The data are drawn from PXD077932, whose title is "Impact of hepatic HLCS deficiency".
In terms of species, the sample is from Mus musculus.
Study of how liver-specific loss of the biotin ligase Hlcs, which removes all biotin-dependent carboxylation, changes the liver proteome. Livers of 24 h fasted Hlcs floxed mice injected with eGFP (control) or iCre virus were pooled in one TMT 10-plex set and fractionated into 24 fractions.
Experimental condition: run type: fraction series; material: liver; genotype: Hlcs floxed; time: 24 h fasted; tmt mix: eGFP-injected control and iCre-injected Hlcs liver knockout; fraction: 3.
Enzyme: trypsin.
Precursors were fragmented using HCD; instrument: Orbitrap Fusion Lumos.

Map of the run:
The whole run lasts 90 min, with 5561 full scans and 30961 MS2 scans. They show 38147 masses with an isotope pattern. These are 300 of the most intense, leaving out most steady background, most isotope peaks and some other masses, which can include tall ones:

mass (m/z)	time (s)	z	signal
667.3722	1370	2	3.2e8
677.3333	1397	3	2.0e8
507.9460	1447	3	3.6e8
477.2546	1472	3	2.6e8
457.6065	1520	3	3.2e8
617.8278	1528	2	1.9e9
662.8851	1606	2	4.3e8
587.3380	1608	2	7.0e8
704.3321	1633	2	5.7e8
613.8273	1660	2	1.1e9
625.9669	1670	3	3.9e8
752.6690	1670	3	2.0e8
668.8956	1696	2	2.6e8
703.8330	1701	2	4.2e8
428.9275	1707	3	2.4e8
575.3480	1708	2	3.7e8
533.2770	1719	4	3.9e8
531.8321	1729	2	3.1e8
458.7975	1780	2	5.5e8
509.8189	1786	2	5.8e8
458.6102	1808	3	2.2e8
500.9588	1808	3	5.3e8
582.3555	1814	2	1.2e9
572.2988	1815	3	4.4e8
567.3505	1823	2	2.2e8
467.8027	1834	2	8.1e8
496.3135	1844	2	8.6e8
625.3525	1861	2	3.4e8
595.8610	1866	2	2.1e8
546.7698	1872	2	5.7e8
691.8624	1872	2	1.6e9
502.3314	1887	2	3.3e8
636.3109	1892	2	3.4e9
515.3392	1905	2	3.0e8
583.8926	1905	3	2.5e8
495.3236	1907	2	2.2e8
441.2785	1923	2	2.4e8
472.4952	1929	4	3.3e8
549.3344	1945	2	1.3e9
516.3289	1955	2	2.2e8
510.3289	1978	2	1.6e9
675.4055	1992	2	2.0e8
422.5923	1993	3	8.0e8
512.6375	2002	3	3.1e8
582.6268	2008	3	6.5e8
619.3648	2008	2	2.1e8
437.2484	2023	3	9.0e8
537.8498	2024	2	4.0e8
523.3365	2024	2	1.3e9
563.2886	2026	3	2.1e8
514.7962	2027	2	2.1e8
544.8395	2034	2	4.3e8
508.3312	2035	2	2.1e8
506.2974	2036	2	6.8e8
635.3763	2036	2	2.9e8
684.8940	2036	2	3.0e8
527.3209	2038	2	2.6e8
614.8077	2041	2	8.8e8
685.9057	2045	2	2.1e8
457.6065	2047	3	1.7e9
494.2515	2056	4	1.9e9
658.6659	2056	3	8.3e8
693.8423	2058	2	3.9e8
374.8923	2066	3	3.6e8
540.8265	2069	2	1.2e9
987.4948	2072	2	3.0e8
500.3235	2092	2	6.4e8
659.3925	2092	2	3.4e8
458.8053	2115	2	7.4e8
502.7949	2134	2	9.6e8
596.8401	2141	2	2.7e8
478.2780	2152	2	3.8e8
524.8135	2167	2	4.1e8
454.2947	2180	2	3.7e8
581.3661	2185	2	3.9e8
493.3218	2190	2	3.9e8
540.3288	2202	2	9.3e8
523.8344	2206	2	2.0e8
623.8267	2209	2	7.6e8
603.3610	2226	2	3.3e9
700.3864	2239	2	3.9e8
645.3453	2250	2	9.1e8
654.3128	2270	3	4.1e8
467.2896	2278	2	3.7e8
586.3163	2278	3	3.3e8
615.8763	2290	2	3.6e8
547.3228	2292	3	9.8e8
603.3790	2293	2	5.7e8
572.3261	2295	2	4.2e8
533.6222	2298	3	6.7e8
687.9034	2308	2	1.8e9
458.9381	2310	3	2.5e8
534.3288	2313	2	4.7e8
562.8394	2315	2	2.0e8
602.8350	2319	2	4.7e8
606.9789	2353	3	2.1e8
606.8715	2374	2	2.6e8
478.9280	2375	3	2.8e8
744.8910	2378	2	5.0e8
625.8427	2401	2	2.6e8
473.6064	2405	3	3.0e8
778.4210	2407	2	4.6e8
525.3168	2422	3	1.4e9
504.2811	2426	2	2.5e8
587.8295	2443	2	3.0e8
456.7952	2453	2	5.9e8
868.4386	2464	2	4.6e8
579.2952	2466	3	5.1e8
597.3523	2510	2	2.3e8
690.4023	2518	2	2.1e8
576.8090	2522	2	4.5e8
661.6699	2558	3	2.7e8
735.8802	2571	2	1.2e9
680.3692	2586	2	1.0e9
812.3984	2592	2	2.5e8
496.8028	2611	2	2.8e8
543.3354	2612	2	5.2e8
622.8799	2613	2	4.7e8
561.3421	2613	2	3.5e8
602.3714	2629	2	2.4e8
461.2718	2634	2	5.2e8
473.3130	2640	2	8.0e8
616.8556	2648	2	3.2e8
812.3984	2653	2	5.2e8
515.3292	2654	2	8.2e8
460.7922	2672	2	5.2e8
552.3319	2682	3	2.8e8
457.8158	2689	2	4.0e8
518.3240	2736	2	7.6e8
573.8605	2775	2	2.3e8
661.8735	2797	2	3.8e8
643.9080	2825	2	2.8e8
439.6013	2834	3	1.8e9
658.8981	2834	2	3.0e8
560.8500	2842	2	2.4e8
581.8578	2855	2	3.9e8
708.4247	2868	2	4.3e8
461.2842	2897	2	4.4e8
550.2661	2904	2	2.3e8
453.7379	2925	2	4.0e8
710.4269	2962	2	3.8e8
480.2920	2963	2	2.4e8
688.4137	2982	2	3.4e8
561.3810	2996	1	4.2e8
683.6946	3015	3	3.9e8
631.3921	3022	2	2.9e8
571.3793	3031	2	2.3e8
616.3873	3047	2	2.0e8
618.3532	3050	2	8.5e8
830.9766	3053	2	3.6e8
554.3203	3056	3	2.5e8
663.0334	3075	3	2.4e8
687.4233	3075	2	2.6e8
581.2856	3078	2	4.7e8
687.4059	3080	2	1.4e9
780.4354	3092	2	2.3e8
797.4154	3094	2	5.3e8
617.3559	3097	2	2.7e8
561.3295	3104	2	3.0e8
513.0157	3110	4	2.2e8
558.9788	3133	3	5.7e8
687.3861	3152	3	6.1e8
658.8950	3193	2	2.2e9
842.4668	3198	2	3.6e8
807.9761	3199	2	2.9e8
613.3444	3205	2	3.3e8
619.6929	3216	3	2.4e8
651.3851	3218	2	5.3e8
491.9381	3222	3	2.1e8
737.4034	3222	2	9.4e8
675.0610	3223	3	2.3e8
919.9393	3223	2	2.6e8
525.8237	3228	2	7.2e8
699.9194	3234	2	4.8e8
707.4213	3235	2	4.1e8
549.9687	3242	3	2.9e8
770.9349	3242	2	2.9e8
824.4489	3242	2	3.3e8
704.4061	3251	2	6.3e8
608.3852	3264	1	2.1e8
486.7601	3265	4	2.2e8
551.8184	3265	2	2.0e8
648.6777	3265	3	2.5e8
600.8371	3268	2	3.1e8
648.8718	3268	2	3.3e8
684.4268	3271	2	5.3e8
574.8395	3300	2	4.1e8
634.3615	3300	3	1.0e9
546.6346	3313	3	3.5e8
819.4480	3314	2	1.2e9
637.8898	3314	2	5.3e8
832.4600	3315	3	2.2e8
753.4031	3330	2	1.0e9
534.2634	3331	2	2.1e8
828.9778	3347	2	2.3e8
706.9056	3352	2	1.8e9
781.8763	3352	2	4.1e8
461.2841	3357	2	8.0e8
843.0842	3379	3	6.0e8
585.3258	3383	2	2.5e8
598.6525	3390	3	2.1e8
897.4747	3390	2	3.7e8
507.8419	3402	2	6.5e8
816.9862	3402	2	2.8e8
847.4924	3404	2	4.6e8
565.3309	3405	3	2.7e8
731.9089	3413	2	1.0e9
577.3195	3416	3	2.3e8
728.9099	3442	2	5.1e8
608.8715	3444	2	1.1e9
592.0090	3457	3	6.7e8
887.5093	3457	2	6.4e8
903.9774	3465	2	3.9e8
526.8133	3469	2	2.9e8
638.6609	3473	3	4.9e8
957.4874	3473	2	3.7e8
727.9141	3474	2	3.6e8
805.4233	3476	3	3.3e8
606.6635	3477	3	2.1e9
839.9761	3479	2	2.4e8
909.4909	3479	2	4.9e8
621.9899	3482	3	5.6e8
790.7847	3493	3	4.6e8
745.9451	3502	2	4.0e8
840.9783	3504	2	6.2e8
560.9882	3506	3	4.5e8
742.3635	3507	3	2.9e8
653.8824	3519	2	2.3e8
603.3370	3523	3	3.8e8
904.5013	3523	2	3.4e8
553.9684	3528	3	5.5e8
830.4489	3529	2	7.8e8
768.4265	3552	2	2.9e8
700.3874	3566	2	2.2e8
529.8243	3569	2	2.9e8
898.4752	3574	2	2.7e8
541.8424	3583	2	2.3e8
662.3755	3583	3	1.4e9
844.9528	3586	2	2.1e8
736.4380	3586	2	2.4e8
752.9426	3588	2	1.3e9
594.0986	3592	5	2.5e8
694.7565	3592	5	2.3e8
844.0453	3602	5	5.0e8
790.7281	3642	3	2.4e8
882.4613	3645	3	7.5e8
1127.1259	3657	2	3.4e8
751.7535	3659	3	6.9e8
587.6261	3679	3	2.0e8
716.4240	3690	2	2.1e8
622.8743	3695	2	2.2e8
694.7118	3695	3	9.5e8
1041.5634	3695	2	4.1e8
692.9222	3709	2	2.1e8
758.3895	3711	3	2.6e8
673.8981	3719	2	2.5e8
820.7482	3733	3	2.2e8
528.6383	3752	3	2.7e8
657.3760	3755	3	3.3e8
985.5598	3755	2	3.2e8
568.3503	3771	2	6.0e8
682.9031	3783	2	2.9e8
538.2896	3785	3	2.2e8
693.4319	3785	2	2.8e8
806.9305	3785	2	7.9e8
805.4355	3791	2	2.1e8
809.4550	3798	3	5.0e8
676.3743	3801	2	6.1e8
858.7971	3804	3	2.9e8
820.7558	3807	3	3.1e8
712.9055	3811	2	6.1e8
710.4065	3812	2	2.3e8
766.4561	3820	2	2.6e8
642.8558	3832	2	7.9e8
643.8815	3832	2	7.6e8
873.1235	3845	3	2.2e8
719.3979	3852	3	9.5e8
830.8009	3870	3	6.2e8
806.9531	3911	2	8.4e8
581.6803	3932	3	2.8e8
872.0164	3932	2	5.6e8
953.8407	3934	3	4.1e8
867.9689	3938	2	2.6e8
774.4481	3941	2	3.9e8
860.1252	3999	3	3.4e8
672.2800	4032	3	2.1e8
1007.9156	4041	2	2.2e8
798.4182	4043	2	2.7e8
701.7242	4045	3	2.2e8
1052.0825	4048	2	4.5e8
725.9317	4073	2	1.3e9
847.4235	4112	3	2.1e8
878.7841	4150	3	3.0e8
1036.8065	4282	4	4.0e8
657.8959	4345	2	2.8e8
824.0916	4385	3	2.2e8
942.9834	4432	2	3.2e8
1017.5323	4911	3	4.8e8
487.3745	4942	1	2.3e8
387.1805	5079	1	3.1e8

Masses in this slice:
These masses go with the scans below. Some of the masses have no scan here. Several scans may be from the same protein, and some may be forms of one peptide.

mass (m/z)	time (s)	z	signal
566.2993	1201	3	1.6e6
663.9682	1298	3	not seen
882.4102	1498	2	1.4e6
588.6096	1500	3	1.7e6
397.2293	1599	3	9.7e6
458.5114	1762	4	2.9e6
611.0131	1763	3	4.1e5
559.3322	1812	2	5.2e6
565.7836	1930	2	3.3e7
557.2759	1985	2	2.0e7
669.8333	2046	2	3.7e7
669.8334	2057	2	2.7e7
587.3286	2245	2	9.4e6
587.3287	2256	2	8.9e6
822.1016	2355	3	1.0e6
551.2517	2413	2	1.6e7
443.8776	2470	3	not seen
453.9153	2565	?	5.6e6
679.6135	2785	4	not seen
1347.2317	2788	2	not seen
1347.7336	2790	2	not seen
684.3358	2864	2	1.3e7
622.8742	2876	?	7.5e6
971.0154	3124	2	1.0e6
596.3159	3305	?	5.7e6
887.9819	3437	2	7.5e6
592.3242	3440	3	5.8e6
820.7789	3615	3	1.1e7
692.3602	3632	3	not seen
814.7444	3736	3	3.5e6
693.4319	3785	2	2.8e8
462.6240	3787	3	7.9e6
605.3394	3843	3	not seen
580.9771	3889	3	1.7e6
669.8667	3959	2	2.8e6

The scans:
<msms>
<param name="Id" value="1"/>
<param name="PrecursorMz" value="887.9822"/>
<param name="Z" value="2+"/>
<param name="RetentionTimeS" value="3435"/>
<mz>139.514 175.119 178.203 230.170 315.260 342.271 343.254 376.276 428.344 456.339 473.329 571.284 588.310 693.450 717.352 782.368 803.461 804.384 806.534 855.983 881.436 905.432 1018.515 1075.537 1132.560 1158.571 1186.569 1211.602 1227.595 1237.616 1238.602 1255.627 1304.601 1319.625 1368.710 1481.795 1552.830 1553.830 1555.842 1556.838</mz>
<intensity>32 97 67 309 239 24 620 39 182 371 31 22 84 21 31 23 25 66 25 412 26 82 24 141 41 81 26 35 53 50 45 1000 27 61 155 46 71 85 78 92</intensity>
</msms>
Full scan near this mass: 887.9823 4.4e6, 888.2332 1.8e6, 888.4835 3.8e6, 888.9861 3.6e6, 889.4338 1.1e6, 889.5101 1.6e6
Ranked matches:
1. [+229.1629]-LIPM[+15.9949]GITSENVAER	0.98
Source protein: 3-ketoacyl-CoA thiolase B, peroxisomal (Acaa1b, Q8VCH0)
Explained peaks:
175.119	y1
230.170	whole tag
315.260	a1
343.254	b1
428.344	a2
456.339	b2
571.284	y5-NH3
588.310	y5
693.450	b5-CH4SO
717.352	y6
804.384	y7
806.534	b6-CH4SO
855.983	prec-CH4SO(2+)
905.432	y8
1018.515	y9
1075.537	y10
1158.571	y11-CH4SO
1255.627	y12-CH4SO
1319.625	y12
1368.710	y13-CH4SO

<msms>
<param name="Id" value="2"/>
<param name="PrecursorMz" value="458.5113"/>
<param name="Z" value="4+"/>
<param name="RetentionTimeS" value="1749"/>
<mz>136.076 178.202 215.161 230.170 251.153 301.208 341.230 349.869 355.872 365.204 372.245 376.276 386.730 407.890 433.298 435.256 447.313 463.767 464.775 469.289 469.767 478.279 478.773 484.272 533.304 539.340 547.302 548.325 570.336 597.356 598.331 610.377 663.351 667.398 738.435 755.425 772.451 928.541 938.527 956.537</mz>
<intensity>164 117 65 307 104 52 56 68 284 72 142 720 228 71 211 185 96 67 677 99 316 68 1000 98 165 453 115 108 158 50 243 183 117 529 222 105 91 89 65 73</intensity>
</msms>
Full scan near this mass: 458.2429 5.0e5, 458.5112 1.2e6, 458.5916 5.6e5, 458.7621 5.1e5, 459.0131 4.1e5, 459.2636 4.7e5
Ranked matches:
1. [+229.1629]-RDLTGPSHAGAYK[+229.1629]	0.99
Source protein: D-glutamate cyclase, mitochondrial (Dglucy, Q8BH86)
Explained peaks:
136.076	immonium Y
230.170	whole tag
251.153	b2(2+)
365.204	b8(3+)
376.276	y1
386.730	b5(2+)
407.890	b10(3+)
435.256	b6(2+)
469.767	b7-H2O(2+)
478.773	b7(2+)
484.272	b2-NH3
539.340	y2
547.302	b8(2+)
597.356	b3-NH3
610.377	y3
667.398	y4
738.435	y5
755.425	b5-NH3
772.451	b5
928.541	a7
938.527	b7-H2O
956.537	b7

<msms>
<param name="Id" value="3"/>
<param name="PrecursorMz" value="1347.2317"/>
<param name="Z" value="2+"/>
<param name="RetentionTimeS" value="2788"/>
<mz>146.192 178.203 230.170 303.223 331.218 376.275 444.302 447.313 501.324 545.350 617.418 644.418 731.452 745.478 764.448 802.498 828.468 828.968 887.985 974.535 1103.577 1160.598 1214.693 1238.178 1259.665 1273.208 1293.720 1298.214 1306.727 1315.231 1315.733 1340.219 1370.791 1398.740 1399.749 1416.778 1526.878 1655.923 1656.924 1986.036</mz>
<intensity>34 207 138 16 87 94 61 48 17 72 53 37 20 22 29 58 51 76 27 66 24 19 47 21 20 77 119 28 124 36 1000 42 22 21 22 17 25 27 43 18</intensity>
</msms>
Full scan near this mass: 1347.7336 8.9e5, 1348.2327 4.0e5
Ranked matches:
1. [+229.1629]-TITVSQDEGVRPSTTM[+15.9949]QGLAK[+229.1629]	0.99
Source protein: 3-ketoacyl-CoA thiolase B, peroxisomal (Acaa1b, Q8VCH0) (or a close relative)
Explained peaks:
230.170	whole tag
303.223	a1
331.218	b1
376.275	y1
444.302	b2
447.313	y2
545.350	b3
617.418	y4
644.418	b4
731.452	b5
745.478	y5
974.535	b7
1103.577	b8
1160.598	b9
1214.693	y10-CH4SO
1259.665	b10
1315.231	prec-CH4SO(2+)
1370.791	y11-CH4SO
1398.740	b11-NH3
1399.749	b11-NH3 M+1
1416.778	y11-H2O
1526.878	y13-CH4SO
1655.923	y14-CH4SO
1656.924	y14-CH4SO M+1
1986.036	y17-CH4SO

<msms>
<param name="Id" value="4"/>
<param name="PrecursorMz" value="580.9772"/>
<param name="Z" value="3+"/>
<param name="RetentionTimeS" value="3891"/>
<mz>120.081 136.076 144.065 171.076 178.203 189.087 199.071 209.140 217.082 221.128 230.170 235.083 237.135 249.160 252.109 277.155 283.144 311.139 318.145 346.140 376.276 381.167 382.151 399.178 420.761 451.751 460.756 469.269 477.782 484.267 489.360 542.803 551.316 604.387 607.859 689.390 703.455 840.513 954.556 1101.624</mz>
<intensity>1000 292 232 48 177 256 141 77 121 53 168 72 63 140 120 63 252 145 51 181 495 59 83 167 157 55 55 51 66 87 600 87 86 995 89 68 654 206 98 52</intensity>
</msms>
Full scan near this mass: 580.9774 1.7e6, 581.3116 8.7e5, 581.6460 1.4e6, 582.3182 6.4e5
Ranked matches:
1. DTFYIFNHVDIK[+229.1629]	0.99
Source protein: Transmembrane 9 superfamily member 2 (Tm9sf2, P58021)
Explained peaks:
120.081	immonium F
136.076	immonium Y
189.087	a2
199.071	b2-H2O
209.140	internal HV-CO
217.082	b2
230.170	whole tag
237.135	internal HV
249.160	internal YI-CO
252.109	internal NH
277.155	internal YI
283.144	internal FY-CO
311.139	internal FY
346.140	b3-H2O
376.276	y1
399.178	internal FNH
420.761	y5(2+)
469.269	y6-NH3(2+)
477.782	y6(2+)
489.360	y2
542.803	y7-NH3(2+)
551.316	y7(2+)
604.387	y3
607.859	y8(2+)
689.390	y9(2+)
703.455	y4
840.513	y5
954.556	y6
1101.624	y7

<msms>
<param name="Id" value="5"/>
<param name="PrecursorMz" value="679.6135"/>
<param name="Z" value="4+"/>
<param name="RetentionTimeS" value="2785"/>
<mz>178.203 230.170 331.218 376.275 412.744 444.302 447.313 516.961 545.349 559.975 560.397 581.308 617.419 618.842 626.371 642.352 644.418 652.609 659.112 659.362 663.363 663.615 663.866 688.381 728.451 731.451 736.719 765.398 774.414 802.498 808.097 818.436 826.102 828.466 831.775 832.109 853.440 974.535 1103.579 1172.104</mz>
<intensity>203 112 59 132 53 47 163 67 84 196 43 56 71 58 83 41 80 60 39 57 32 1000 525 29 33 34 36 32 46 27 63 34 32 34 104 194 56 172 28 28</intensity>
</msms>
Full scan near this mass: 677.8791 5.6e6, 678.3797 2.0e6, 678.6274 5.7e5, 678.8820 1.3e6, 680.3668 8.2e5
Against scan 3, this peptide measures about 21.98 Da heavier. The peaks in common include scan 3's b2, b3, b4, b5, b7, y1, y2 and y4.
Ranked matches:
1. [+229.1629]-TITVSQDEGVRPSTTM[+15.9949]QGLAK[+229.1629], carrying a sodium ion in place of a proton (+21.982 Da) at an undetermined site	0.85
Source protein: 3-ketoacyl-CoA thiolase B, peroxisomal (Acaa1b, Q8VCH0) (or a close relative)
Explained peaks:
230.170	whole tag
331.218	b1
376.275	y1
444.302	b2
447.313	y2
545.349	b3
560.397	y3
581.308	y14(3+)
617.419	y4
644.418	b4
663.615	prec-CH4SO(4+)
663.866	prec-CH4SO(4+) M+1
728.451	y5-NH3
731.451	b5
974.535	b7

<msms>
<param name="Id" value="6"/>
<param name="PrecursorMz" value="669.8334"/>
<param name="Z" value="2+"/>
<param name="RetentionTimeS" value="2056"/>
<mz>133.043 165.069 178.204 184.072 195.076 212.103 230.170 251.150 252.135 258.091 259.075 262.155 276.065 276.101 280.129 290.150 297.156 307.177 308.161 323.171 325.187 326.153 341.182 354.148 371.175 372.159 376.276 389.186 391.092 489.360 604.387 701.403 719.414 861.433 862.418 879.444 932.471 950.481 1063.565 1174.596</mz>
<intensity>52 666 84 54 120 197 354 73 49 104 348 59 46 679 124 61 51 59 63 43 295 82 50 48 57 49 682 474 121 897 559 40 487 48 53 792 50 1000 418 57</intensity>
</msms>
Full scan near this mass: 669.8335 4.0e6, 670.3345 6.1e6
Ranked matches:
1. M[+15.9949]QLAC[+57.0215]DDLK[+229.1629]	0.99
Source protein: Tetratricopeptide repeat protein 39C (Ttc39c, Q8VE09)
Explained peaks:
133.043	immonium C(cam)
212.103	b2-CH4SO
230.170	whole tag
258.091	b2-H2O
259.075	b2-NH3
276.065	internal C[+57.0215]D
276.101	b2
325.187	b3-CH4SO
371.175	b3-H2O
372.159	b3-NH3
376.276	y1
389.186	b3
391.092	internal C[+57.0215]DD
489.360	y2
604.387	y3
701.403	y4-H2O
719.414	y4
861.433	y5-H2O
862.418	y5-NH3
879.444	y5
932.471	y6-H2O
950.481	y6
1063.565	y7
1174.596	y8-NH3

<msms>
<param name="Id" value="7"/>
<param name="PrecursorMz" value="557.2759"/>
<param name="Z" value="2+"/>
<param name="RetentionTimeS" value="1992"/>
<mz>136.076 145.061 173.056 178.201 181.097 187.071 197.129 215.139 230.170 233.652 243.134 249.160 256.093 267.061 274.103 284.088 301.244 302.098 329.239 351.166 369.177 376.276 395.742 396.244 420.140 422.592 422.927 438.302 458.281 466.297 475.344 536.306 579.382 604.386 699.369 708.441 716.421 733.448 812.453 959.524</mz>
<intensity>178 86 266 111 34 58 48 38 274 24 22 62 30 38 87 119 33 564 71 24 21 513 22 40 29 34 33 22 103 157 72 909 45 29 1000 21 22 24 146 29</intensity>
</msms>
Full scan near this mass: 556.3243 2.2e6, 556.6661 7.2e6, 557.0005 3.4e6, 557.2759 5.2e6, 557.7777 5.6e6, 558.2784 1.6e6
Ranked matches:
1. DGEIYC[+57.0215]K[+229.1629]	0.60
2. DGELYC[+57.0215]K[+229.1629]	0.35
Source protein: Cysteine and glycine-rich protein 1 (Csrp1, P97315) (or a close relative)
Explained peaks (best match):
136.076	immonium Y
145.061	a2
173.056	b2
187.071	internal GE
215.139	internal EI-CO
230.170	whole tag
243.134	internal EI
274.103	a3
284.088	b3-H2O
302.098	b3
376.276	y1
536.306	y2
699.369	y3
812.453	y4

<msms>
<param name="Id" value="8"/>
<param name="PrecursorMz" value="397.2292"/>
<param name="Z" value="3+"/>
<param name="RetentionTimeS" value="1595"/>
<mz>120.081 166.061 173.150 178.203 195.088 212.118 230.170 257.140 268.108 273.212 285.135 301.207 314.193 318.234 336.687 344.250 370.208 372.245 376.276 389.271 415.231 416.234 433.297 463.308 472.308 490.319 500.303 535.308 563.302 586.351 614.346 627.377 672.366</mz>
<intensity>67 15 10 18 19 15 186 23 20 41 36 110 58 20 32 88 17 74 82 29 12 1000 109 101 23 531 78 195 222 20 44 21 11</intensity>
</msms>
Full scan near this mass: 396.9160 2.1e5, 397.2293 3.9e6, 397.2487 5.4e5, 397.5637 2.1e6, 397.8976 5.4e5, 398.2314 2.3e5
Ranked matches:
1. [+229.1629]-ADFHGGK[+229.1629]	0.99
Source protein: Alpha-2-antiplasmin (Serpinf2, Q61247)
Explained peaks:
120.081	immonium F
195.088	internal HG
230.170	whole tag
257.140	internal FH-CO
273.212	a1
285.135	internal FH
301.207	b1
314.193	y4(2+)
376.276	y1
416.234	b2
433.297	y2
472.308	y3-H2O
490.319	y3
535.308	a3
563.302	b3
627.377	y4

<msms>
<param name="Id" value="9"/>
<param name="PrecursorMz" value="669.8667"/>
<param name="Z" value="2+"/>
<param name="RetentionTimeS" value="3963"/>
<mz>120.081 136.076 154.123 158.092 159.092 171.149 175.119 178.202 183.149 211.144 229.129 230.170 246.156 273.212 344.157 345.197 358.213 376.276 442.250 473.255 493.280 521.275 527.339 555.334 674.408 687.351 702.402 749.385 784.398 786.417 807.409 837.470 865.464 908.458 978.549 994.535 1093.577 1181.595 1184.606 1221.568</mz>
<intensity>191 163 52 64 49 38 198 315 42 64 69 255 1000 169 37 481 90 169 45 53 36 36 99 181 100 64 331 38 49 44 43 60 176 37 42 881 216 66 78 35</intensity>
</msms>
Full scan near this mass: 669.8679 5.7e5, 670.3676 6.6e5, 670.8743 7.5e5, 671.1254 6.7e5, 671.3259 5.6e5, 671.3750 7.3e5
Ranked matches:
1. [+229.1629]-DPLFYLDAR	0.99
Source protein: Long-chain fatty acid transport protein 4 (Slc27a4, Q91VE0)
Explained peaks:
120.081	immonium F
136.076	immonium Y
158.092	y1-NH3
175.119	y1
183.149	internal PL-CO
211.144	internal PL
229.129	y2-NH3
230.170	whole tag
246.156	y2
344.157	y3-NH3
345.197	b1
358.213	internal PLF
442.250	b2
521.275	internal PLFY
527.339	a3
555.334	b3
674.408	a4
702.402	b4
749.385	internal PLFYLD
784.398	y6
837.470	a5
865.464	b5
978.549	b6
994.535	y8
1093.577	b7

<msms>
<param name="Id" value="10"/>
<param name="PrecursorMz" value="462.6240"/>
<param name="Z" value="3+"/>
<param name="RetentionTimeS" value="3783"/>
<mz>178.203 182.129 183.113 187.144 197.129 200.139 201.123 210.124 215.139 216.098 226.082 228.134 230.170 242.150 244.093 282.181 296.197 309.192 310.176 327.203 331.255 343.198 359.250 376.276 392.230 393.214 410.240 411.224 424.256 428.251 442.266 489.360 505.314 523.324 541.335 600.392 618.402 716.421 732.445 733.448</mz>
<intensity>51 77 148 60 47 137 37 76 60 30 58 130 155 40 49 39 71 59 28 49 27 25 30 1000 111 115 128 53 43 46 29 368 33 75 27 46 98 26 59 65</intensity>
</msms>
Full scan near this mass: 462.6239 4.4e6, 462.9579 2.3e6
Ranked matches:
1. QVVTLLNELK[+229.1629]	0.99
Source protein: 3-ketoacyl-CoA thiolase B, peroxisomal (Acaa1b, Q8VCH0) (or a close relative)
Explained peaks:
183.113	internal VT-H2O
187.144	internal TL-CO
197.129	internal TL-H2O
200.139	a2
201.123	internal VT
210.124	b2-H2O
215.139	internal TL
216.098	internal NE-CO
226.082	internal NE-H2O
228.134	b2
230.170	whole tag
244.093	internal NE
309.192	b3-H2O
310.176	b3-NH3
327.203	b3
359.250	y1-NH3
376.276	y1
410.240	b4-H2O
411.224	b4-NH3
428.251	b4
442.266	internal TLLN
489.360	y2
523.324	b5-H2O
541.335	b5
600.392	y3-H2O
618.402	y3
732.445	y4

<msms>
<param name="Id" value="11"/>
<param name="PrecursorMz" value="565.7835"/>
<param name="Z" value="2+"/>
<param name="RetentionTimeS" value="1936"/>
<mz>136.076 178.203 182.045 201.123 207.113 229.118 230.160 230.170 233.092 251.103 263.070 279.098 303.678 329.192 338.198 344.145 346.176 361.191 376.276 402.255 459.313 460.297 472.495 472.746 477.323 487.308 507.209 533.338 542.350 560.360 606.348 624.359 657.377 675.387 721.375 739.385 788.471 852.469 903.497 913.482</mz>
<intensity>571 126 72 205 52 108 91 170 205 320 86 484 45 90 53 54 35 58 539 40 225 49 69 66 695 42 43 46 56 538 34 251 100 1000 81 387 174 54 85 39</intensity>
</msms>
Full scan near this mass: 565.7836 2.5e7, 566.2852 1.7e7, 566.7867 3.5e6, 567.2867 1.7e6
Ranked matches:
1. YDIDM[+15.9949]TK[+229.1629]	0.99
Source protein: NADH dehydrogenase [ubiquinone] iron-sulfur protein 8, mitochondrial (Ndufs8, Q8K3J1)
Explained peaks:
136.076	immonium Y
201.123	internal DI-CO
229.118	internal DI
230.170	whole tag
251.103	a2
263.070	internal DM[+15.9949]
279.098	b2
344.145	internal DID
361.191	y4-H2O(2+)
376.276	y1
459.313	y2-H2O
460.297	y2-NH3
477.323	y2
507.209	b4
560.360	y3-CH4SO
606.348	y3-H2O
624.359	y3
675.387	y4-CH4SO
721.375	y4-H2O
739.385	y4
788.471	y5-CH4SO
852.469	y5
903.497	y6-CH4SO

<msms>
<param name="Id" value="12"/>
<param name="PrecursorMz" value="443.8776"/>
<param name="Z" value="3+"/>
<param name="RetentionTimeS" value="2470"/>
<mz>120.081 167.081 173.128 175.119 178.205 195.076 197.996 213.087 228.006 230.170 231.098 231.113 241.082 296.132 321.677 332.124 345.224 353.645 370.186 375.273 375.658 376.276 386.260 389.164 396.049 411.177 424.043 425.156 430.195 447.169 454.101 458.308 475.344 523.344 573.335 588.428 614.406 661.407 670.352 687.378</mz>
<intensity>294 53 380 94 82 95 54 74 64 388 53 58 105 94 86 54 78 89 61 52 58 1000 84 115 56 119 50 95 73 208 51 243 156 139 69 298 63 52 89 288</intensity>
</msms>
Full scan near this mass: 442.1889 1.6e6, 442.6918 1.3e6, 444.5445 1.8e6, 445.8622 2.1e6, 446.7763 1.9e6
Ranked matches: not identified

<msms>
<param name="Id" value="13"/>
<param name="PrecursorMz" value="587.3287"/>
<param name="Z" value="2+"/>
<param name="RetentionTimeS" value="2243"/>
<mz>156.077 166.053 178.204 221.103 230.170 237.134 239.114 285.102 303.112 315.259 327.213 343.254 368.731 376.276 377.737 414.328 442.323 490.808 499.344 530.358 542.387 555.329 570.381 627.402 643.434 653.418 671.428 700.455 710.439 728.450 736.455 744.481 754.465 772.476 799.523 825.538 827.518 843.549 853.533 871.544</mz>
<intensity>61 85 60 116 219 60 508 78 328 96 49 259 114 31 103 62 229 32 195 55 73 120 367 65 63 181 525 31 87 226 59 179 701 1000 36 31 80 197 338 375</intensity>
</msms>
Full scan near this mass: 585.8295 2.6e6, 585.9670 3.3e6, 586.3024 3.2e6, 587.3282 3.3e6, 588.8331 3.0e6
Ranked matches:
1. [+229.1629]-LVGATTVHM[+15.9949]	0.99
Source protein: D-glutamate cyclase, mitochondrial (Dglucy, Q8BH86)
Explained peaks:
166.053	y1
230.170	whole tag
237.134	internal VH
239.114	y2-CH4SO
285.102	y2-H2O
303.112	y2
315.259	a1
343.254	b1
414.328	a2
442.323	b2
499.344	b3
542.387	a4
555.329	prec-CH4SO(2+)
570.381	b4
643.434	a5
653.418	b5-H2O
671.428	b5
744.481	a6
754.465	b6-H2O
772.476	b6
843.549	a7
853.533	b7-H2O
871.544	b7

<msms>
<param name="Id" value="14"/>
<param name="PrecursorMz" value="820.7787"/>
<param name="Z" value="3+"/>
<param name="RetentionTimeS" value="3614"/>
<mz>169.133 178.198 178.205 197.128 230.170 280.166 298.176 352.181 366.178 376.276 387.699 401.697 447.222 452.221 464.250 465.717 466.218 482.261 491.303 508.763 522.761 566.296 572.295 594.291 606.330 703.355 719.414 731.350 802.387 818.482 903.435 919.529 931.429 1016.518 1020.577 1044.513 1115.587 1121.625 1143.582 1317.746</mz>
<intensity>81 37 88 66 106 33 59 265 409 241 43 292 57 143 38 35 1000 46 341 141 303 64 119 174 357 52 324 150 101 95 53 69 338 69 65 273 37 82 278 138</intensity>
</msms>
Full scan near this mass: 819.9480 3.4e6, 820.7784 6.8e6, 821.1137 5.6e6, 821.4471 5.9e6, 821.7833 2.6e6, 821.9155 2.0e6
Ranked matches:
1. [+229.1629]-GC[+57.0215]FHAEIVPVTTTVLN[+0.9840]DK[+229.1629]	0.99
Source protein: 3-ketoacyl-CoA thiolase B, peroxisomal (Acaa1b, Q8VCH0)
Explained peaks:
169.133	internal VP-CO
197.128	internal VP
230.170	whole tag
280.166	internal PVT-H2O
298.176	internal PVT
366.178	b4(2+)
376.276	y1
401.697	b5(2+)
447.222	b2
466.218	b6(2+)
491.303	y2
522.761	b7(2+)
566.296	a3
572.295	b8(2+)
594.291	b3
606.330	y3
703.355	a4
719.414	y4
731.350	b4
802.387	b5
818.482	y5
903.435	a6
919.529	y6
931.429	b6
1016.518	a7
1020.577	y7
1044.513	b7
1115.587	a8
1121.625	y8
1143.582	b8
1317.746	y10

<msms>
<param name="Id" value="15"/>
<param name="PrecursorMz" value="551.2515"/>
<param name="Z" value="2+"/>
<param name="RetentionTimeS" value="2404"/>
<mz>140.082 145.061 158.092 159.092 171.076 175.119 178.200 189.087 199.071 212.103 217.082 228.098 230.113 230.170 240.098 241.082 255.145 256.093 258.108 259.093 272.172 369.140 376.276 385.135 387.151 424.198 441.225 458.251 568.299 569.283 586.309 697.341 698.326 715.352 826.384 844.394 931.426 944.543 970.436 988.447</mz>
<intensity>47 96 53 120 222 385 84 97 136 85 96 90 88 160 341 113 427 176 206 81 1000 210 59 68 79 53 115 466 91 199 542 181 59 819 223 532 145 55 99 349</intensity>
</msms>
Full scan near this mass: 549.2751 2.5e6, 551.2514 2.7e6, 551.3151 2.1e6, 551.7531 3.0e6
Ranked matches:
1. [+42.0106]-AGSEEQWPR	0.99
Source protein: Tetratricopeptide repeat protein 39C (Ttc39c, Q8VE09)
Explained peaks:
145.061	internal GS
158.092	y1-NH3
159.092	immonium W
171.076	b2
175.119	y1
189.087	internal SE-CO
199.071	internal SE-H2O
217.082	internal SE
230.113	a3
240.098	b3-H2O
241.082	internal EE-H2O
255.145	y2-NH3
258.108	b3
259.093	internal EE
272.172	y2
369.140	b4-H2O
387.151	b4
441.225	y3-NH3
458.251	y3
568.299	y4-H2O
569.283	y4-NH3
586.309	y4
697.341	y5-H2O
698.326	y5-NH3
715.352	y5
826.384	y6-H2O
844.394	y6
931.426	y7
970.436	y8-H2O
988.447	y8

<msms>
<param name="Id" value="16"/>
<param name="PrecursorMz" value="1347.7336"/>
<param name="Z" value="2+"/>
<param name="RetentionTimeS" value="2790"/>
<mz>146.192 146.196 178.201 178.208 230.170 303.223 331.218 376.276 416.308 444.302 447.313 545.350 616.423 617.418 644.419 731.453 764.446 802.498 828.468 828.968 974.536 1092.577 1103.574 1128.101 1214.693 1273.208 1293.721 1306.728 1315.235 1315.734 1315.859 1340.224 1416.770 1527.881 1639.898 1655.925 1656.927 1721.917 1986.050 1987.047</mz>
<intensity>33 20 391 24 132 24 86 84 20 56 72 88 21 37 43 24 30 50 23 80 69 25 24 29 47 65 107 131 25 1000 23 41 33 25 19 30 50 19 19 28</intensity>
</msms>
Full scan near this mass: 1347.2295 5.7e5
Ranked matches:
1. [+229.1629]-TITVSQDEGVRPSTTM[+15.9949]QGLAK[+229.1629] selected as M+1	0.95
Source protein: 3-ketoacyl-CoA thiolase B, peroxisomal (Acaa1b, Q8VCH0) (or a close relative)
Explained peaks:
230.170	whole tag
303.223	a1
331.218	b1
376.276	y1
416.308	a2
444.302	b2
447.313	y2
545.350	b3
616.423	a4
617.418	y4
644.419	b4
731.453	b5
974.536	b7
1103.574	b8
1214.693	y10-CH4SO
1315.235	prec-CH4SO(2+)
1315.734	prec-CH4SO(2+) M+1
1655.925	y14-CH4SO
1656.927	y14-CH4SO M+1
1986.050	y17-CH4SO
1987.047	y17-CH4SO M+1

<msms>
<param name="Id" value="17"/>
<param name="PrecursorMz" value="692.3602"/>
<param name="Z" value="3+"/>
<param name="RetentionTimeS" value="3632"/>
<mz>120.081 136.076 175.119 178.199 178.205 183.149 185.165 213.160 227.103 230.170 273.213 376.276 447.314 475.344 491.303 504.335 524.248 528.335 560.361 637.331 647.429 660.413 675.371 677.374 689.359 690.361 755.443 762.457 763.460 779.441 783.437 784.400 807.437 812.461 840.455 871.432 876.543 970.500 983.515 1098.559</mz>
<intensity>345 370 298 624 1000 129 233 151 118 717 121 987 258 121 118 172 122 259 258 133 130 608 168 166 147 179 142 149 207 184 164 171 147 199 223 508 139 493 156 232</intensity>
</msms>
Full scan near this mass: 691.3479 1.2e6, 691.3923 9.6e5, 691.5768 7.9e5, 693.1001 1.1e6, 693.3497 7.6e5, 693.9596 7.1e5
Ranked matches:
1. IPGISSTGVGDGGNELGMGK[+229.1629]	0.60
Source protein: D-glutamate cyclase, mitochondrial (Dglucy, Q8BH86), if the peptide is right
Explained peaks:
183.149	a2
230.170	whole tag
376.276	y1
812.461	b9
1098.559	b13

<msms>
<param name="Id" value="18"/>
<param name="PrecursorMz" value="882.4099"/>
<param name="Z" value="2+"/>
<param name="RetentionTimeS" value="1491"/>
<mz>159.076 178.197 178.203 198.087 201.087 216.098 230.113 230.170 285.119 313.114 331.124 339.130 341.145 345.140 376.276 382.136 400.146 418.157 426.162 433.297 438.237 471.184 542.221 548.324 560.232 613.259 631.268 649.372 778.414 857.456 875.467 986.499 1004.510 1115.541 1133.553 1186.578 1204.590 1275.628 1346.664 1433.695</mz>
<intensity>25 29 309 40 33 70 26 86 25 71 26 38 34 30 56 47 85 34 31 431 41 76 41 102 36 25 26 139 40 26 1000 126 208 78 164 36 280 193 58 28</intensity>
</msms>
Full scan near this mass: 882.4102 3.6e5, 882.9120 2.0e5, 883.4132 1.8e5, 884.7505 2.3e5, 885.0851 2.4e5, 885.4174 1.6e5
Ranked matches:
1. DSQSAAAEEPETDGK[+229.1629]	0.99
Source protein: Protein PRRC2A (Prrc2a, Q7TSC1)
Explained peaks:
159.076	internal SA
198.087	internal SQ-H2O
201.087	internal AE
216.098	internal SQ
230.113	internal SAA
230.170	whole tag
313.114	b3-H2O
331.124	b3
376.276	y1
400.146	b4-H2O
418.157	b4
433.297	y2
471.184	b5-H2O
542.221	b6-H2O
548.324	y3
560.232	b6
613.259	b7-H2O
631.268	b7
649.372	y4
778.414	y5
857.456	y6-H2O
875.467	y6
986.499	y7-H2O
1004.510	y7
1115.541	y8-H2O
1133.553	y8
1186.578	y9-H2O
1204.590	y9
1275.628	y10
1346.664	y11
1433.695	y12

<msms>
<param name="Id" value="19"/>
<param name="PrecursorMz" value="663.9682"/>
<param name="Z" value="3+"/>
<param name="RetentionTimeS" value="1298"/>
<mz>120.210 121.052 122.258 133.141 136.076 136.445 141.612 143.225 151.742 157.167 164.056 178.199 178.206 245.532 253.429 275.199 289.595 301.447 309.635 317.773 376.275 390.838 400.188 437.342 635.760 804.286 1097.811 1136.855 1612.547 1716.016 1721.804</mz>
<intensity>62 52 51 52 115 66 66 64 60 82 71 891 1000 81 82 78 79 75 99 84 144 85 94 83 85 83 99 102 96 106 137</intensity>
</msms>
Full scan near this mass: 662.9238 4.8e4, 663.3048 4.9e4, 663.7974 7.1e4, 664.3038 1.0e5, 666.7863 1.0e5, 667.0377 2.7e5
Ranked matches: no reliable match

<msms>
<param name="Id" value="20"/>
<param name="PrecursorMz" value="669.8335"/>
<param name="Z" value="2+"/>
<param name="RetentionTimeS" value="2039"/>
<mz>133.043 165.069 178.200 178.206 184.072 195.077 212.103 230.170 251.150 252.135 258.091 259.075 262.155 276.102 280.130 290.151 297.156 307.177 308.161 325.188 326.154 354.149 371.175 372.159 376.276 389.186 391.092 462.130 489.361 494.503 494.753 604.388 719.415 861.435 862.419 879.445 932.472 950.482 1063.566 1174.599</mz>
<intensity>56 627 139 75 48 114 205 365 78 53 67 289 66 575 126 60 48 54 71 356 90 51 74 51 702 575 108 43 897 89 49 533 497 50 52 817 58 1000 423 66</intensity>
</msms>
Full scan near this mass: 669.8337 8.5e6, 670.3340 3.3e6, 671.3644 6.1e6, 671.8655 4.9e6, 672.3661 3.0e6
The same precursor as scan 6 and at about the same time. The peaks in common include that scan's b3, y1, y2, y3, y4, y5, y6 and y7.
Ranked matches:
1. M[+15.9949]QLAC[+57.0215]DDLK[+229.1629]	0.99
Source protein: Tetratricopeptide repeat protein 39C (Ttc39c, Q8VE09)
Explained peaks:
133.043	immonium C(cam)
212.103	b2-CH4SO
230.170	whole tag
258.091	b2-H2O
259.075	b2-NH3
276.102	b2
325.188	b3-CH4SO
371.175	b3-H2O
372.159	b3-NH3
376.276	y1
389.186	b3
391.092	internal C[+57.0215]DD
462.130	internal AC[+57.0215]DD
489.361	y2
604.388	y3
719.415	y4
861.435	y5-H2O
862.419	y5-NH3
879.445	y5
932.472	y6-H2O
950.482	y6
1063.566	y7
1174.599	y8-NH3

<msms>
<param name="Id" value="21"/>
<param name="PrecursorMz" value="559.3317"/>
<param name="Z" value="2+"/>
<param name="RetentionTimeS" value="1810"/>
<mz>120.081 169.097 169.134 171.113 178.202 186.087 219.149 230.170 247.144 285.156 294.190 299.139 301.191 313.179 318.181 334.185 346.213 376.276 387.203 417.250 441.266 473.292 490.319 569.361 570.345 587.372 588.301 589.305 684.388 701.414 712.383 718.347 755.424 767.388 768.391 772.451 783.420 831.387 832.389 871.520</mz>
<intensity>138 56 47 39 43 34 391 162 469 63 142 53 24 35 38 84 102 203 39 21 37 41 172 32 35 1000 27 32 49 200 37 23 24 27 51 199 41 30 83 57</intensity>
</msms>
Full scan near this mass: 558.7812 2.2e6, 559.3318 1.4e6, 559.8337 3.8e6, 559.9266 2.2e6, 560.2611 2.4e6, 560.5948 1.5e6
Ranked matches:
1. VFVANPNK[+229.1629]	0.99
Source protein: Calcium-binding protein 39 (Cab39, Q06138)
Explained peaks:
120.081	immonium F
171.113	internal VA
186.087	internal AN
219.149	a2
230.170	whole tag
247.144	b2
285.156	internal VAN
318.181	internal FVA
346.213	b3
376.276	y1
417.250	b4
473.292	y2-NH3
490.319	y2
569.361	y3-H2O
570.345	y3-NH3
587.372	y3
684.388	y4-NH3
701.414	y4
755.424	y5-NH3
772.451	y5
871.520	y6

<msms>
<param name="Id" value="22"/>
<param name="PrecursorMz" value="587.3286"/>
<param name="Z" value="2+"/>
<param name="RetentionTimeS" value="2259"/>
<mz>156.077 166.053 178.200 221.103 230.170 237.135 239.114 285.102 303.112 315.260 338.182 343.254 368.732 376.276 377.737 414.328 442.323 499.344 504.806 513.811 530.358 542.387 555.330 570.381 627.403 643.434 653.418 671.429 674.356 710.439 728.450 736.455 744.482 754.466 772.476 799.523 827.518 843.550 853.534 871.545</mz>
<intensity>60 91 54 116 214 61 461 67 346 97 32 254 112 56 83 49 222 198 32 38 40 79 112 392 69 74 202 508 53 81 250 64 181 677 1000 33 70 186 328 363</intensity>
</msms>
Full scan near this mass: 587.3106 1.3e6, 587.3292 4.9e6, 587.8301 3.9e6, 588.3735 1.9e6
Same precursor as scan 13 and at about the same time. Shared peaks include scan 13's b2, b3, b4, b5, b6, b7, y1 and y2.
Ranked matches:
1. [+229.1629]-LVGATTVHM[+15.9949]	0.99
Source protein: D-glutamate cyclase, mitochondrial (Dglucy, Q8BH86)
Explained peaks:
166.053	y1
230.170	whole tag
237.135	internal VH
239.114	y2-CH4SO
285.102	y2-H2O
303.112	y2
315.260	a1
338.182	y3-CH4SO
343.254	b1
414.328	a2
442.323	b2
499.344	b3
504.806	b8(2+)
542.387	a4
555.330	prec-CH4SO(2+)
570.381	b4
643.434	a5
653.418	b5-H2O
671.429	b5
744.482	a6
754.466	b6-H2O
772.476	b6
843.550	a7
853.534	b7-H2O
871.545	b7

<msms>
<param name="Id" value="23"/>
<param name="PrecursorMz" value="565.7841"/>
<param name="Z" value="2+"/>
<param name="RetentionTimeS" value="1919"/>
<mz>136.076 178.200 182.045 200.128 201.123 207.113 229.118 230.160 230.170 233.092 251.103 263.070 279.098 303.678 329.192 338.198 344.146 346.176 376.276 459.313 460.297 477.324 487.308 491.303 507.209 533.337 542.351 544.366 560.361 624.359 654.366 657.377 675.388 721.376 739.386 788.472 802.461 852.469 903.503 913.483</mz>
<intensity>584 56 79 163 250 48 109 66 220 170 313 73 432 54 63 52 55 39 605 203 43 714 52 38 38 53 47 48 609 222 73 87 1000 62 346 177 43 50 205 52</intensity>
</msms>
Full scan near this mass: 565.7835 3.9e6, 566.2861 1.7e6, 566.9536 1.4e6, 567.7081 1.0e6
The same precursor as scan 11 and at about the same time. Shared peaks include that scan's b2, b4, y1, y2, y3, y4 and y5.
Ranked matches:
1. YDIDM[+15.9949]TK[+229.1629]	0.99
Source protein: NADH dehydrogenase [ubiquinone] iron-sulfur protein 8, mitochondrial (Ndufs8, Q8K3J1)
Explained peaks:
136.076	immonium Y
201.123	internal DI-CO
229.118	internal DI
230.170	whole tag
251.103	a2
263.070	internal DM[+15.9949]
279.098	b2
344.146	internal DID
376.276	y1
459.313	y2-H2O
460.297	y2-NH3
477.324	y2
507.209	b4
560.361	y3-CH4SO
624.359	y3
675.388	y4-CH4SO
721.376	y4-H2O
739.386	y4
788.472	y5-CH4SO
852.469	y5
903.503	y6-CH4SO

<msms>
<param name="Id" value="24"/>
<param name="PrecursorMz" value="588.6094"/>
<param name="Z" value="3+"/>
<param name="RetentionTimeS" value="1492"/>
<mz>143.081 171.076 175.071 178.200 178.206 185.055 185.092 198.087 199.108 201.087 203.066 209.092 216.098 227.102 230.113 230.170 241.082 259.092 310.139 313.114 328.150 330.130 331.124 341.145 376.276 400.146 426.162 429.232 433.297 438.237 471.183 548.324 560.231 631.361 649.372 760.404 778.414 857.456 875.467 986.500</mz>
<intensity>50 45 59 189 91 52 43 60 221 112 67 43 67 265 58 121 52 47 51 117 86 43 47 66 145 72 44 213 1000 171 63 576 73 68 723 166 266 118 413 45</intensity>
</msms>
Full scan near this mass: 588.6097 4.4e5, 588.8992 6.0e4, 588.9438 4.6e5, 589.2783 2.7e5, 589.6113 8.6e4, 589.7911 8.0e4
The same neutral mass as scan 18, in a different charge state and at about the same time. Recurring here: scan 18's b3, b6, y1, y2, y3, y4, y5 and y6.
Ranked matches:
1. DSQSAAAEEPETDGK[+229.1629]	0.99
Source protein: Protein PRRC2A (Prrc2a, Q7TSC1)
Explained peaks:
143.081	internal AA
175.071	a2
185.055	b2-H2O
198.087	internal SQ-H2O
199.108	internal EP-CO
201.087	internal AE
203.066	b2
209.092	internal EP-H2O
216.098	internal SQ
227.102	internal EP
230.113	internal SAA
230.170	whole tag
241.082	internal EE-H2O
259.092	internal EE
310.139	internal PET-H2O
313.114	b3-H2O
328.150	internal PET
330.130	internal AEE
331.124	b3
376.276	y1
400.146	b4-H2O
429.232	y6-H2O(2+)
433.297	y2
438.237	y6(2+)
471.183	b5-H2O
548.324	y3
560.231	b6
631.361	y4-H2O
649.372	y4
760.404	y5-H2O
778.414	y5
857.456	y6-H2O
875.467	y6
986.500	y7-H2O

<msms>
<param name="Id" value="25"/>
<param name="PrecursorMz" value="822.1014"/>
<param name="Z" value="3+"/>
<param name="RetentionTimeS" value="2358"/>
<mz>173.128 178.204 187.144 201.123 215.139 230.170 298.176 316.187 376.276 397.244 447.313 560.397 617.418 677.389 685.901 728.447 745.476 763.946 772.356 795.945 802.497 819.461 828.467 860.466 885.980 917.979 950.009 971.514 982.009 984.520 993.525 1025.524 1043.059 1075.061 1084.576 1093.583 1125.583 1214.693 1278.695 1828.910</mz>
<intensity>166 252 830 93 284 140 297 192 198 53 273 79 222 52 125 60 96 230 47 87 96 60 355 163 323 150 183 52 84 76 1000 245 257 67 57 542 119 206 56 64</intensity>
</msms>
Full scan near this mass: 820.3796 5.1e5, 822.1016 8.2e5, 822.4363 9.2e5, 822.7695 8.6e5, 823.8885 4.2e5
Compared with scan 3, this peptide measures about 229.17 Da lighter. The peaks in common include that scan's y1, y2, y4 and y5. Moved by the same mass: that scan's b2 to 215.139, b3 to 316.187.
Ranked matches:
1. TITVSQDEGVRPSTTM[+15.9949]QGLAK[+229.1629]	0.95
Source protein: 3-ketoacyl-CoA thiolase B, peroxisomal (Acaa1b, Q8VCH0) (or a close relative)
Explained peaks:
173.128	internal TV-CO
187.144	a2
201.123	internal TV
215.139	b2
230.170	whole tag
298.176	b3-H2O
316.187	b3
376.276	y1
397.244	b4-H2O
447.313	y2
560.397	y3
617.418	y4
728.447	y5-NH3
745.476	y5
763.946	y13-CH4SO(2+)
795.945	y13(2+)
828.467	y14-CH4SO(2+)
860.466	y14(2+)
885.980	y15-CH4SO(2+)
917.979	y15(2+)
950.009	y16-CH4SO(2+)
982.009	y16(2+)
993.525	y17-CH4SO(2+)
1025.524	y17(2+)
1043.059	y18-CH4SO(2+)
1075.061	y18(2+)
1093.583	y19-CH4SO(2+)
1125.583	y19(2+)
1214.693	y10-CH4SO
1278.695	y10

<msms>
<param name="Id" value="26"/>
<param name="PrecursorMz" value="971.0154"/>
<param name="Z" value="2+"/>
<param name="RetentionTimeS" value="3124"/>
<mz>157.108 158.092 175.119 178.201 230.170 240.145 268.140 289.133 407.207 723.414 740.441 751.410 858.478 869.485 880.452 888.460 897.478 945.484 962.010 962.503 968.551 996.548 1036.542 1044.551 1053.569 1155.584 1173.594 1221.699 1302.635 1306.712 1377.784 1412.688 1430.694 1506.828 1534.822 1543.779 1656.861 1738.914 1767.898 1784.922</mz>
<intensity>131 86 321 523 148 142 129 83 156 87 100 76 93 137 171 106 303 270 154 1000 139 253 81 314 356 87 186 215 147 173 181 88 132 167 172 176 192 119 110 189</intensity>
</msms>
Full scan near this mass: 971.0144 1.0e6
Ranked matches:
1. RQLLQEEVGPVGVETMR	0.99
Source protein: Probable D-lactate dehydrogenase, mitochondrial (Ldhd, Q7TNG8)
Explained peaks:
157.108	y1-H2O
158.092	y1-NH3
175.119	y1
268.140	b2-NH3
289.133	y2-NH3
407.207	y3
751.410	b6-NH3
869.485	a7
880.452	b7-NH3
888.460	y8
897.478	b7
945.484	y9
962.010	prec-H2O(2+)
962.503	prec-NH3(2+)
968.551	a8
996.548	b8
1036.542	b9-NH3
1044.551	y10
1053.569	b9
1155.584	y11-H2O
1173.594	y11
1302.635	y12
1306.712	b12
1412.688	y13-H2O
1430.694	y13
1506.828	a14
1534.822	b14
1543.779	y14
1656.861	y15
1767.898	y16-NH3
1784.922	y16

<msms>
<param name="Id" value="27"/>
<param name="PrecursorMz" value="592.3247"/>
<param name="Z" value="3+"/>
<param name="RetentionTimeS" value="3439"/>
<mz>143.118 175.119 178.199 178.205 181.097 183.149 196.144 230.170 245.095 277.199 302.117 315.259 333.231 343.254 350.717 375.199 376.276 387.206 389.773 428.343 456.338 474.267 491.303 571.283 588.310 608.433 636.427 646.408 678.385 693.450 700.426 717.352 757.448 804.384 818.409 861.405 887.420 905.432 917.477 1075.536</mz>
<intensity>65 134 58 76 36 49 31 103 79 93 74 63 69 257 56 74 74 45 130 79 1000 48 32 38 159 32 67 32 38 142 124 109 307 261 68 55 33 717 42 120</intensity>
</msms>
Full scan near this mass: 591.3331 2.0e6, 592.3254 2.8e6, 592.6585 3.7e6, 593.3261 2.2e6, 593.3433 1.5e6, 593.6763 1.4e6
Same neutral mass as scan 1, at another charge and at about the same time. Recurring here: that scan's b1, b2, y1, y5, y6, y7, y8 and y10.
Ranked matches:
1. [+229.1629]-LIPM[+15.9949]GITSENVAER	0.98
Source protein: 3-ketoacyl-CoA thiolase B, peroxisomal (Acaa1b, Q8VCH0)
Explained peaks:
175.119	y1
230.170	whole tag
245.095	internal PM[+15.9949]
302.117	internal PM[+15.9949]G
315.259	a1
343.254	b1
375.199	y3
428.343	a2
456.338	b2
474.267	y4
571.283	y5-NH3
588.310	y5
636.427	b4-CH4SO
693.450	b5-CH4SO
700.426	b4
717.352	y6
757.448	b5
804.384	y7
887.420	y8-H2O
905.432	y8
1075.536	y10

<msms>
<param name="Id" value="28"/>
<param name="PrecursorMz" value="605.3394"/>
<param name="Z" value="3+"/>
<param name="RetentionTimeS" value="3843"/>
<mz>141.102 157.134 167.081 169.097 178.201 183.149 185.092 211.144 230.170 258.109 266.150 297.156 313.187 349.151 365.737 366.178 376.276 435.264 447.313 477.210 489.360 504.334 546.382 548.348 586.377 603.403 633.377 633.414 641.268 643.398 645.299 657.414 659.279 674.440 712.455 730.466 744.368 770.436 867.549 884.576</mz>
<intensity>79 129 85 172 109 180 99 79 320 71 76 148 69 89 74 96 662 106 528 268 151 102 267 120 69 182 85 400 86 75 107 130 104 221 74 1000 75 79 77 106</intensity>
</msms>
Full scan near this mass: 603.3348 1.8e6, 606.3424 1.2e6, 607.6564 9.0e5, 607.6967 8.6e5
Ranked matches:
1. AGEQSWIQALPSVAK[+229.1629]	0.99
Source protein: D-glutamate cyclase, mitochondrial (Dglucy, Q8BH86)
Explained peaks:
167.081	internal PS-H2O
183.149	internal LP-CO
185.092	internal PS
211.144	internal LP
230.170	whole tag
258.109	b3
313.187	internal IQA
365.737	y5(2+)
376.276	y1
447.313	y2
546.382	y3
633.414	y4
641.268	b6-H2O
659.279	b6
712.455	y5-H2O
730.466	y5
770.436	y12-NH3(2+)

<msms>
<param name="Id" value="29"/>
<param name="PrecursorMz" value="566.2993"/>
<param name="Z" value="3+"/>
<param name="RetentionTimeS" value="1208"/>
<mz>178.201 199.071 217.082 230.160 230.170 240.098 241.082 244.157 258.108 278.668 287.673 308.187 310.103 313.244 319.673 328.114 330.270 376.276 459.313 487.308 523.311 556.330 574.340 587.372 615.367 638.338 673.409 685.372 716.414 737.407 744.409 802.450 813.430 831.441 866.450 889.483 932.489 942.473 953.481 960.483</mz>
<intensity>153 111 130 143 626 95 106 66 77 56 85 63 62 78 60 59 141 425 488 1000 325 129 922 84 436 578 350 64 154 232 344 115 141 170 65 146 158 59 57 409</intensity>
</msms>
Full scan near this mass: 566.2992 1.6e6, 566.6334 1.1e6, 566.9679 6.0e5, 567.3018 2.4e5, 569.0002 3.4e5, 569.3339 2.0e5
Ranked matches:
1. K[+229.1629]EQESEVDM[+15.9949]K[+229.1629]	0.98
Source protein: NADH dehydrogenase [ubiquinone] iron-sulfur protein 8, mitochondrial (Ndufs8, Q8K3J1)
Explained peaks:
199.071	internal ES-H2O
217.082	internal ES
230.170	whole tag
240.098	internal EQ-H2O
244.157	b2(2+)
258.108	internal EQ
287.673	y3-CH4SO(2+)
308.187	b3(2+)
319.673	y3(2+)
330.270	a1
376.276	y1
459.313	a2
487.308	b2
523.311	y2
574.340	y3-CH4SO
587.372	a3
615.367	b3
638.338	y3
673.409	y4-CH4SO
716.414	a4
737.407	y4
744.409	b4
802.450	y5-CH4SO
813.430	b5-H2O
831.441	b5
866.450	y5
889.483	y6-CH4SO
932.489	a6
942.473	b6-H2O
953.481	y6
960.483	b6

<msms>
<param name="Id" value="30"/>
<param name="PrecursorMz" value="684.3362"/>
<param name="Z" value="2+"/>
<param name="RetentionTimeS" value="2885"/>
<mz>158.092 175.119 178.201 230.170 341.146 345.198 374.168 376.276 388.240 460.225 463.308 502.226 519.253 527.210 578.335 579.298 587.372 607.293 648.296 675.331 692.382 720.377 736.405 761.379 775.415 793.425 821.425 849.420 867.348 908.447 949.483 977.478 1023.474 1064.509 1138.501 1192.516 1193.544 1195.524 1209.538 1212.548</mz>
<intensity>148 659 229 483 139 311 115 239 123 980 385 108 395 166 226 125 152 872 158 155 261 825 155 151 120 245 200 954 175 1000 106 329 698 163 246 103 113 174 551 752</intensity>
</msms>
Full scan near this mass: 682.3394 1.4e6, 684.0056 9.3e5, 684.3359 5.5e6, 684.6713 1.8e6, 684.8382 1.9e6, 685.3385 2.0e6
Ranked matches:
1. [+229.1629]-DDFLEQSER	0.99
Source protein: Alpha-2-antiplasmin (Serpinf2, Q61247)
Explained peaks:
158.092	y1-NH3
175.119	y1
230.170	whole tag
345.198	b1
374.168	y3-NH3
460.225	b2
502.226	y4-NH3
519.253	y4
579.298	a3
607.293	b3
648.296	y5
675.331	prec-H2O(2+)
692.382	a4
720.377	b4
761.379	y6
821.425	a5
849.420	b5
908.447	y7
949.483	a6
977.478	b6
1023.474	y8
1064.509	b7
1193.544	b8

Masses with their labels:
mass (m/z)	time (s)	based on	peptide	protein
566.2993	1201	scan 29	K[+229.1629]EQESEVDM[+15.9949]K[+229.1629]	Ndufs8
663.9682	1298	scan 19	unknown	-
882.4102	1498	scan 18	DSQSAAAEEPETDGK[+229.1629]	Prrc2a
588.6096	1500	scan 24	DSQSAAAEEPETDGK[+229.1629]	Prrc2a
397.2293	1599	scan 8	[+229.1629]-ADFHGGK[+229.1629]	Serpinf2
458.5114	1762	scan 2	[+229.1629]-RDLTGPSHAGAYK[+229.1629]	Dglucy
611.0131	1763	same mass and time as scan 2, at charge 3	[+229.1629]-RDLTGPSHAGAYK[+229.1629]	Dglucy
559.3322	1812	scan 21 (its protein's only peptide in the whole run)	VFVANPNK[+229.1629]	Cab39 (rests on one peptide)
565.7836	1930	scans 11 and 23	YDIDM[+15.9949]TK[+229.1629]	Ndufs8
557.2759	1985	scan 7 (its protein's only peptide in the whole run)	DGEIYC[+57.0215]K[+229.1629] (I or L uncertain)	Csrp1 (or a close relative) (rests on one peptide)
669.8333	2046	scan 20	M[+15.9949]QLAC[+57.0215]DDLK[+229.1629]	Ttc39c
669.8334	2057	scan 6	M[+15.9949]QLAC[+57.0215]DDLK[+229.1629]	Ttc39c
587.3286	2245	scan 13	[+229.1629]-LVGATTVHM[+15.9949]	Dglucy
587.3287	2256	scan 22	[+229.1629]-LVGATTVHM[+15.9949]	Dglucy
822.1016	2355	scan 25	TITVSQDEGVRPSTTM[+15.9949]QGLAK[+229.1629]	Acaa1b (or a close relative)
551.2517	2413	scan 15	[+42.0106]-AGSEEQWPR	Ttc39c
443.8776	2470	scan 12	unknown	-
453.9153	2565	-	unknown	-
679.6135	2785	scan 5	[+229.1629]-TITVSQDEGVRPSTTM[+15.9949]QGLAK[+229.1629] plus a sodium ion in place of a proton (+21.982 Da), site not determined	Acaa1b (or a close relative)
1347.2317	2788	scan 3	[+229.1629]-TITVSQDEGVRPSTTM[+15.9949]QGLAK[+229.1629]	Acaa1b (or a close relative)
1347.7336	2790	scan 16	[+229.1629]-TITVSQDEGVRPSTTM[+15.9949]QGLAK[+229.1629] selected as M+1	Acaa1b (or a close relative)
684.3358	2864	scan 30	[+229.1629]-DDFLEQSER	Serpinf2
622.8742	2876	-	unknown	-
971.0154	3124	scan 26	RQLLQEEVGPVGVETMR	Ldhd
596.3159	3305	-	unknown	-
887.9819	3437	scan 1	[+229.1629]-LIPM[+15.9949]GITSENVAER	Acaa1b
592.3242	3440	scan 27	[+229.1629]-LIPM[+15.9949]GITSENVAER	Acaa1b
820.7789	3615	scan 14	[+229.1629]-GC[+57.0215]FHAEIVPVTTTVLN[+0.9840]DK[+229.1629]	Acaa1b
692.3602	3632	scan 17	IPGISSTGVGDGGNELGMGK[+229.1629] (uncertain)	Dglucy, if the peptide is right
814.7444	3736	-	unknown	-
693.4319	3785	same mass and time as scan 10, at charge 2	QVVTLLNELK[+229.1629]	Acaa1b (or a close relative)
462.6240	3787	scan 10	QVVTLLNELK[+229.1629]	Acaa1b (or a close relative)
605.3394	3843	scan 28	AGEQSWIQALPSVAK[+229.1629]	Dglucy
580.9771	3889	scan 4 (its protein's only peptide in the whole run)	DTFYIFNHVDIK[+229.1629]	Tm9sf2 (rests on one peptide)
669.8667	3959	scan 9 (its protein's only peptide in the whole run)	[+229.1629]-DPLFYLDAR	Slc27a4 (rests on one peptide)

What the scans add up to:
- Scans 1, 3, 5, 10, 14, 16, 25 and 27: 4 peptides of 3-ketoacyl-CoA thiolase B, peroxisomal (Acaa1b, Q8VCH0). These scans cover residues 178-191, 217-234, 239-259 and 386-395 of its 424 residues. 2 of the peptides could also come from a close relative.
- Scans 2, 13, 22 and 28: 3 peptides of D-glutamate cyclase, mitochondrial (Dglucy, Q8BH86). These scans cover residues 137-149, 554-568 and 609-617 of its 617 residues. Scan 17 may belong here too.
- Scans 6, 15 and 20: 2 peptides of Tetratricopeptide repeat protein 39C (Ttc39c, Q8VE09). These scans cover residues 2-10 and 80-88 of its 580 residues.
- Scans 8 and 30: 2 peptides of Alpha-2-antiplasmin (Serpinf2, Q61247). These scans cover residues 176-184 and 462-468 of its 491 residues.
- Scans 11, 23 and 29: 2 peptides of NADH dehydrogenase [ubiquinone] iron-sulfur protein 8, mitochondrial (Ndufs8, Q8K3J1). These scans cover residues 42-51 and 145-151 of its 212 residues.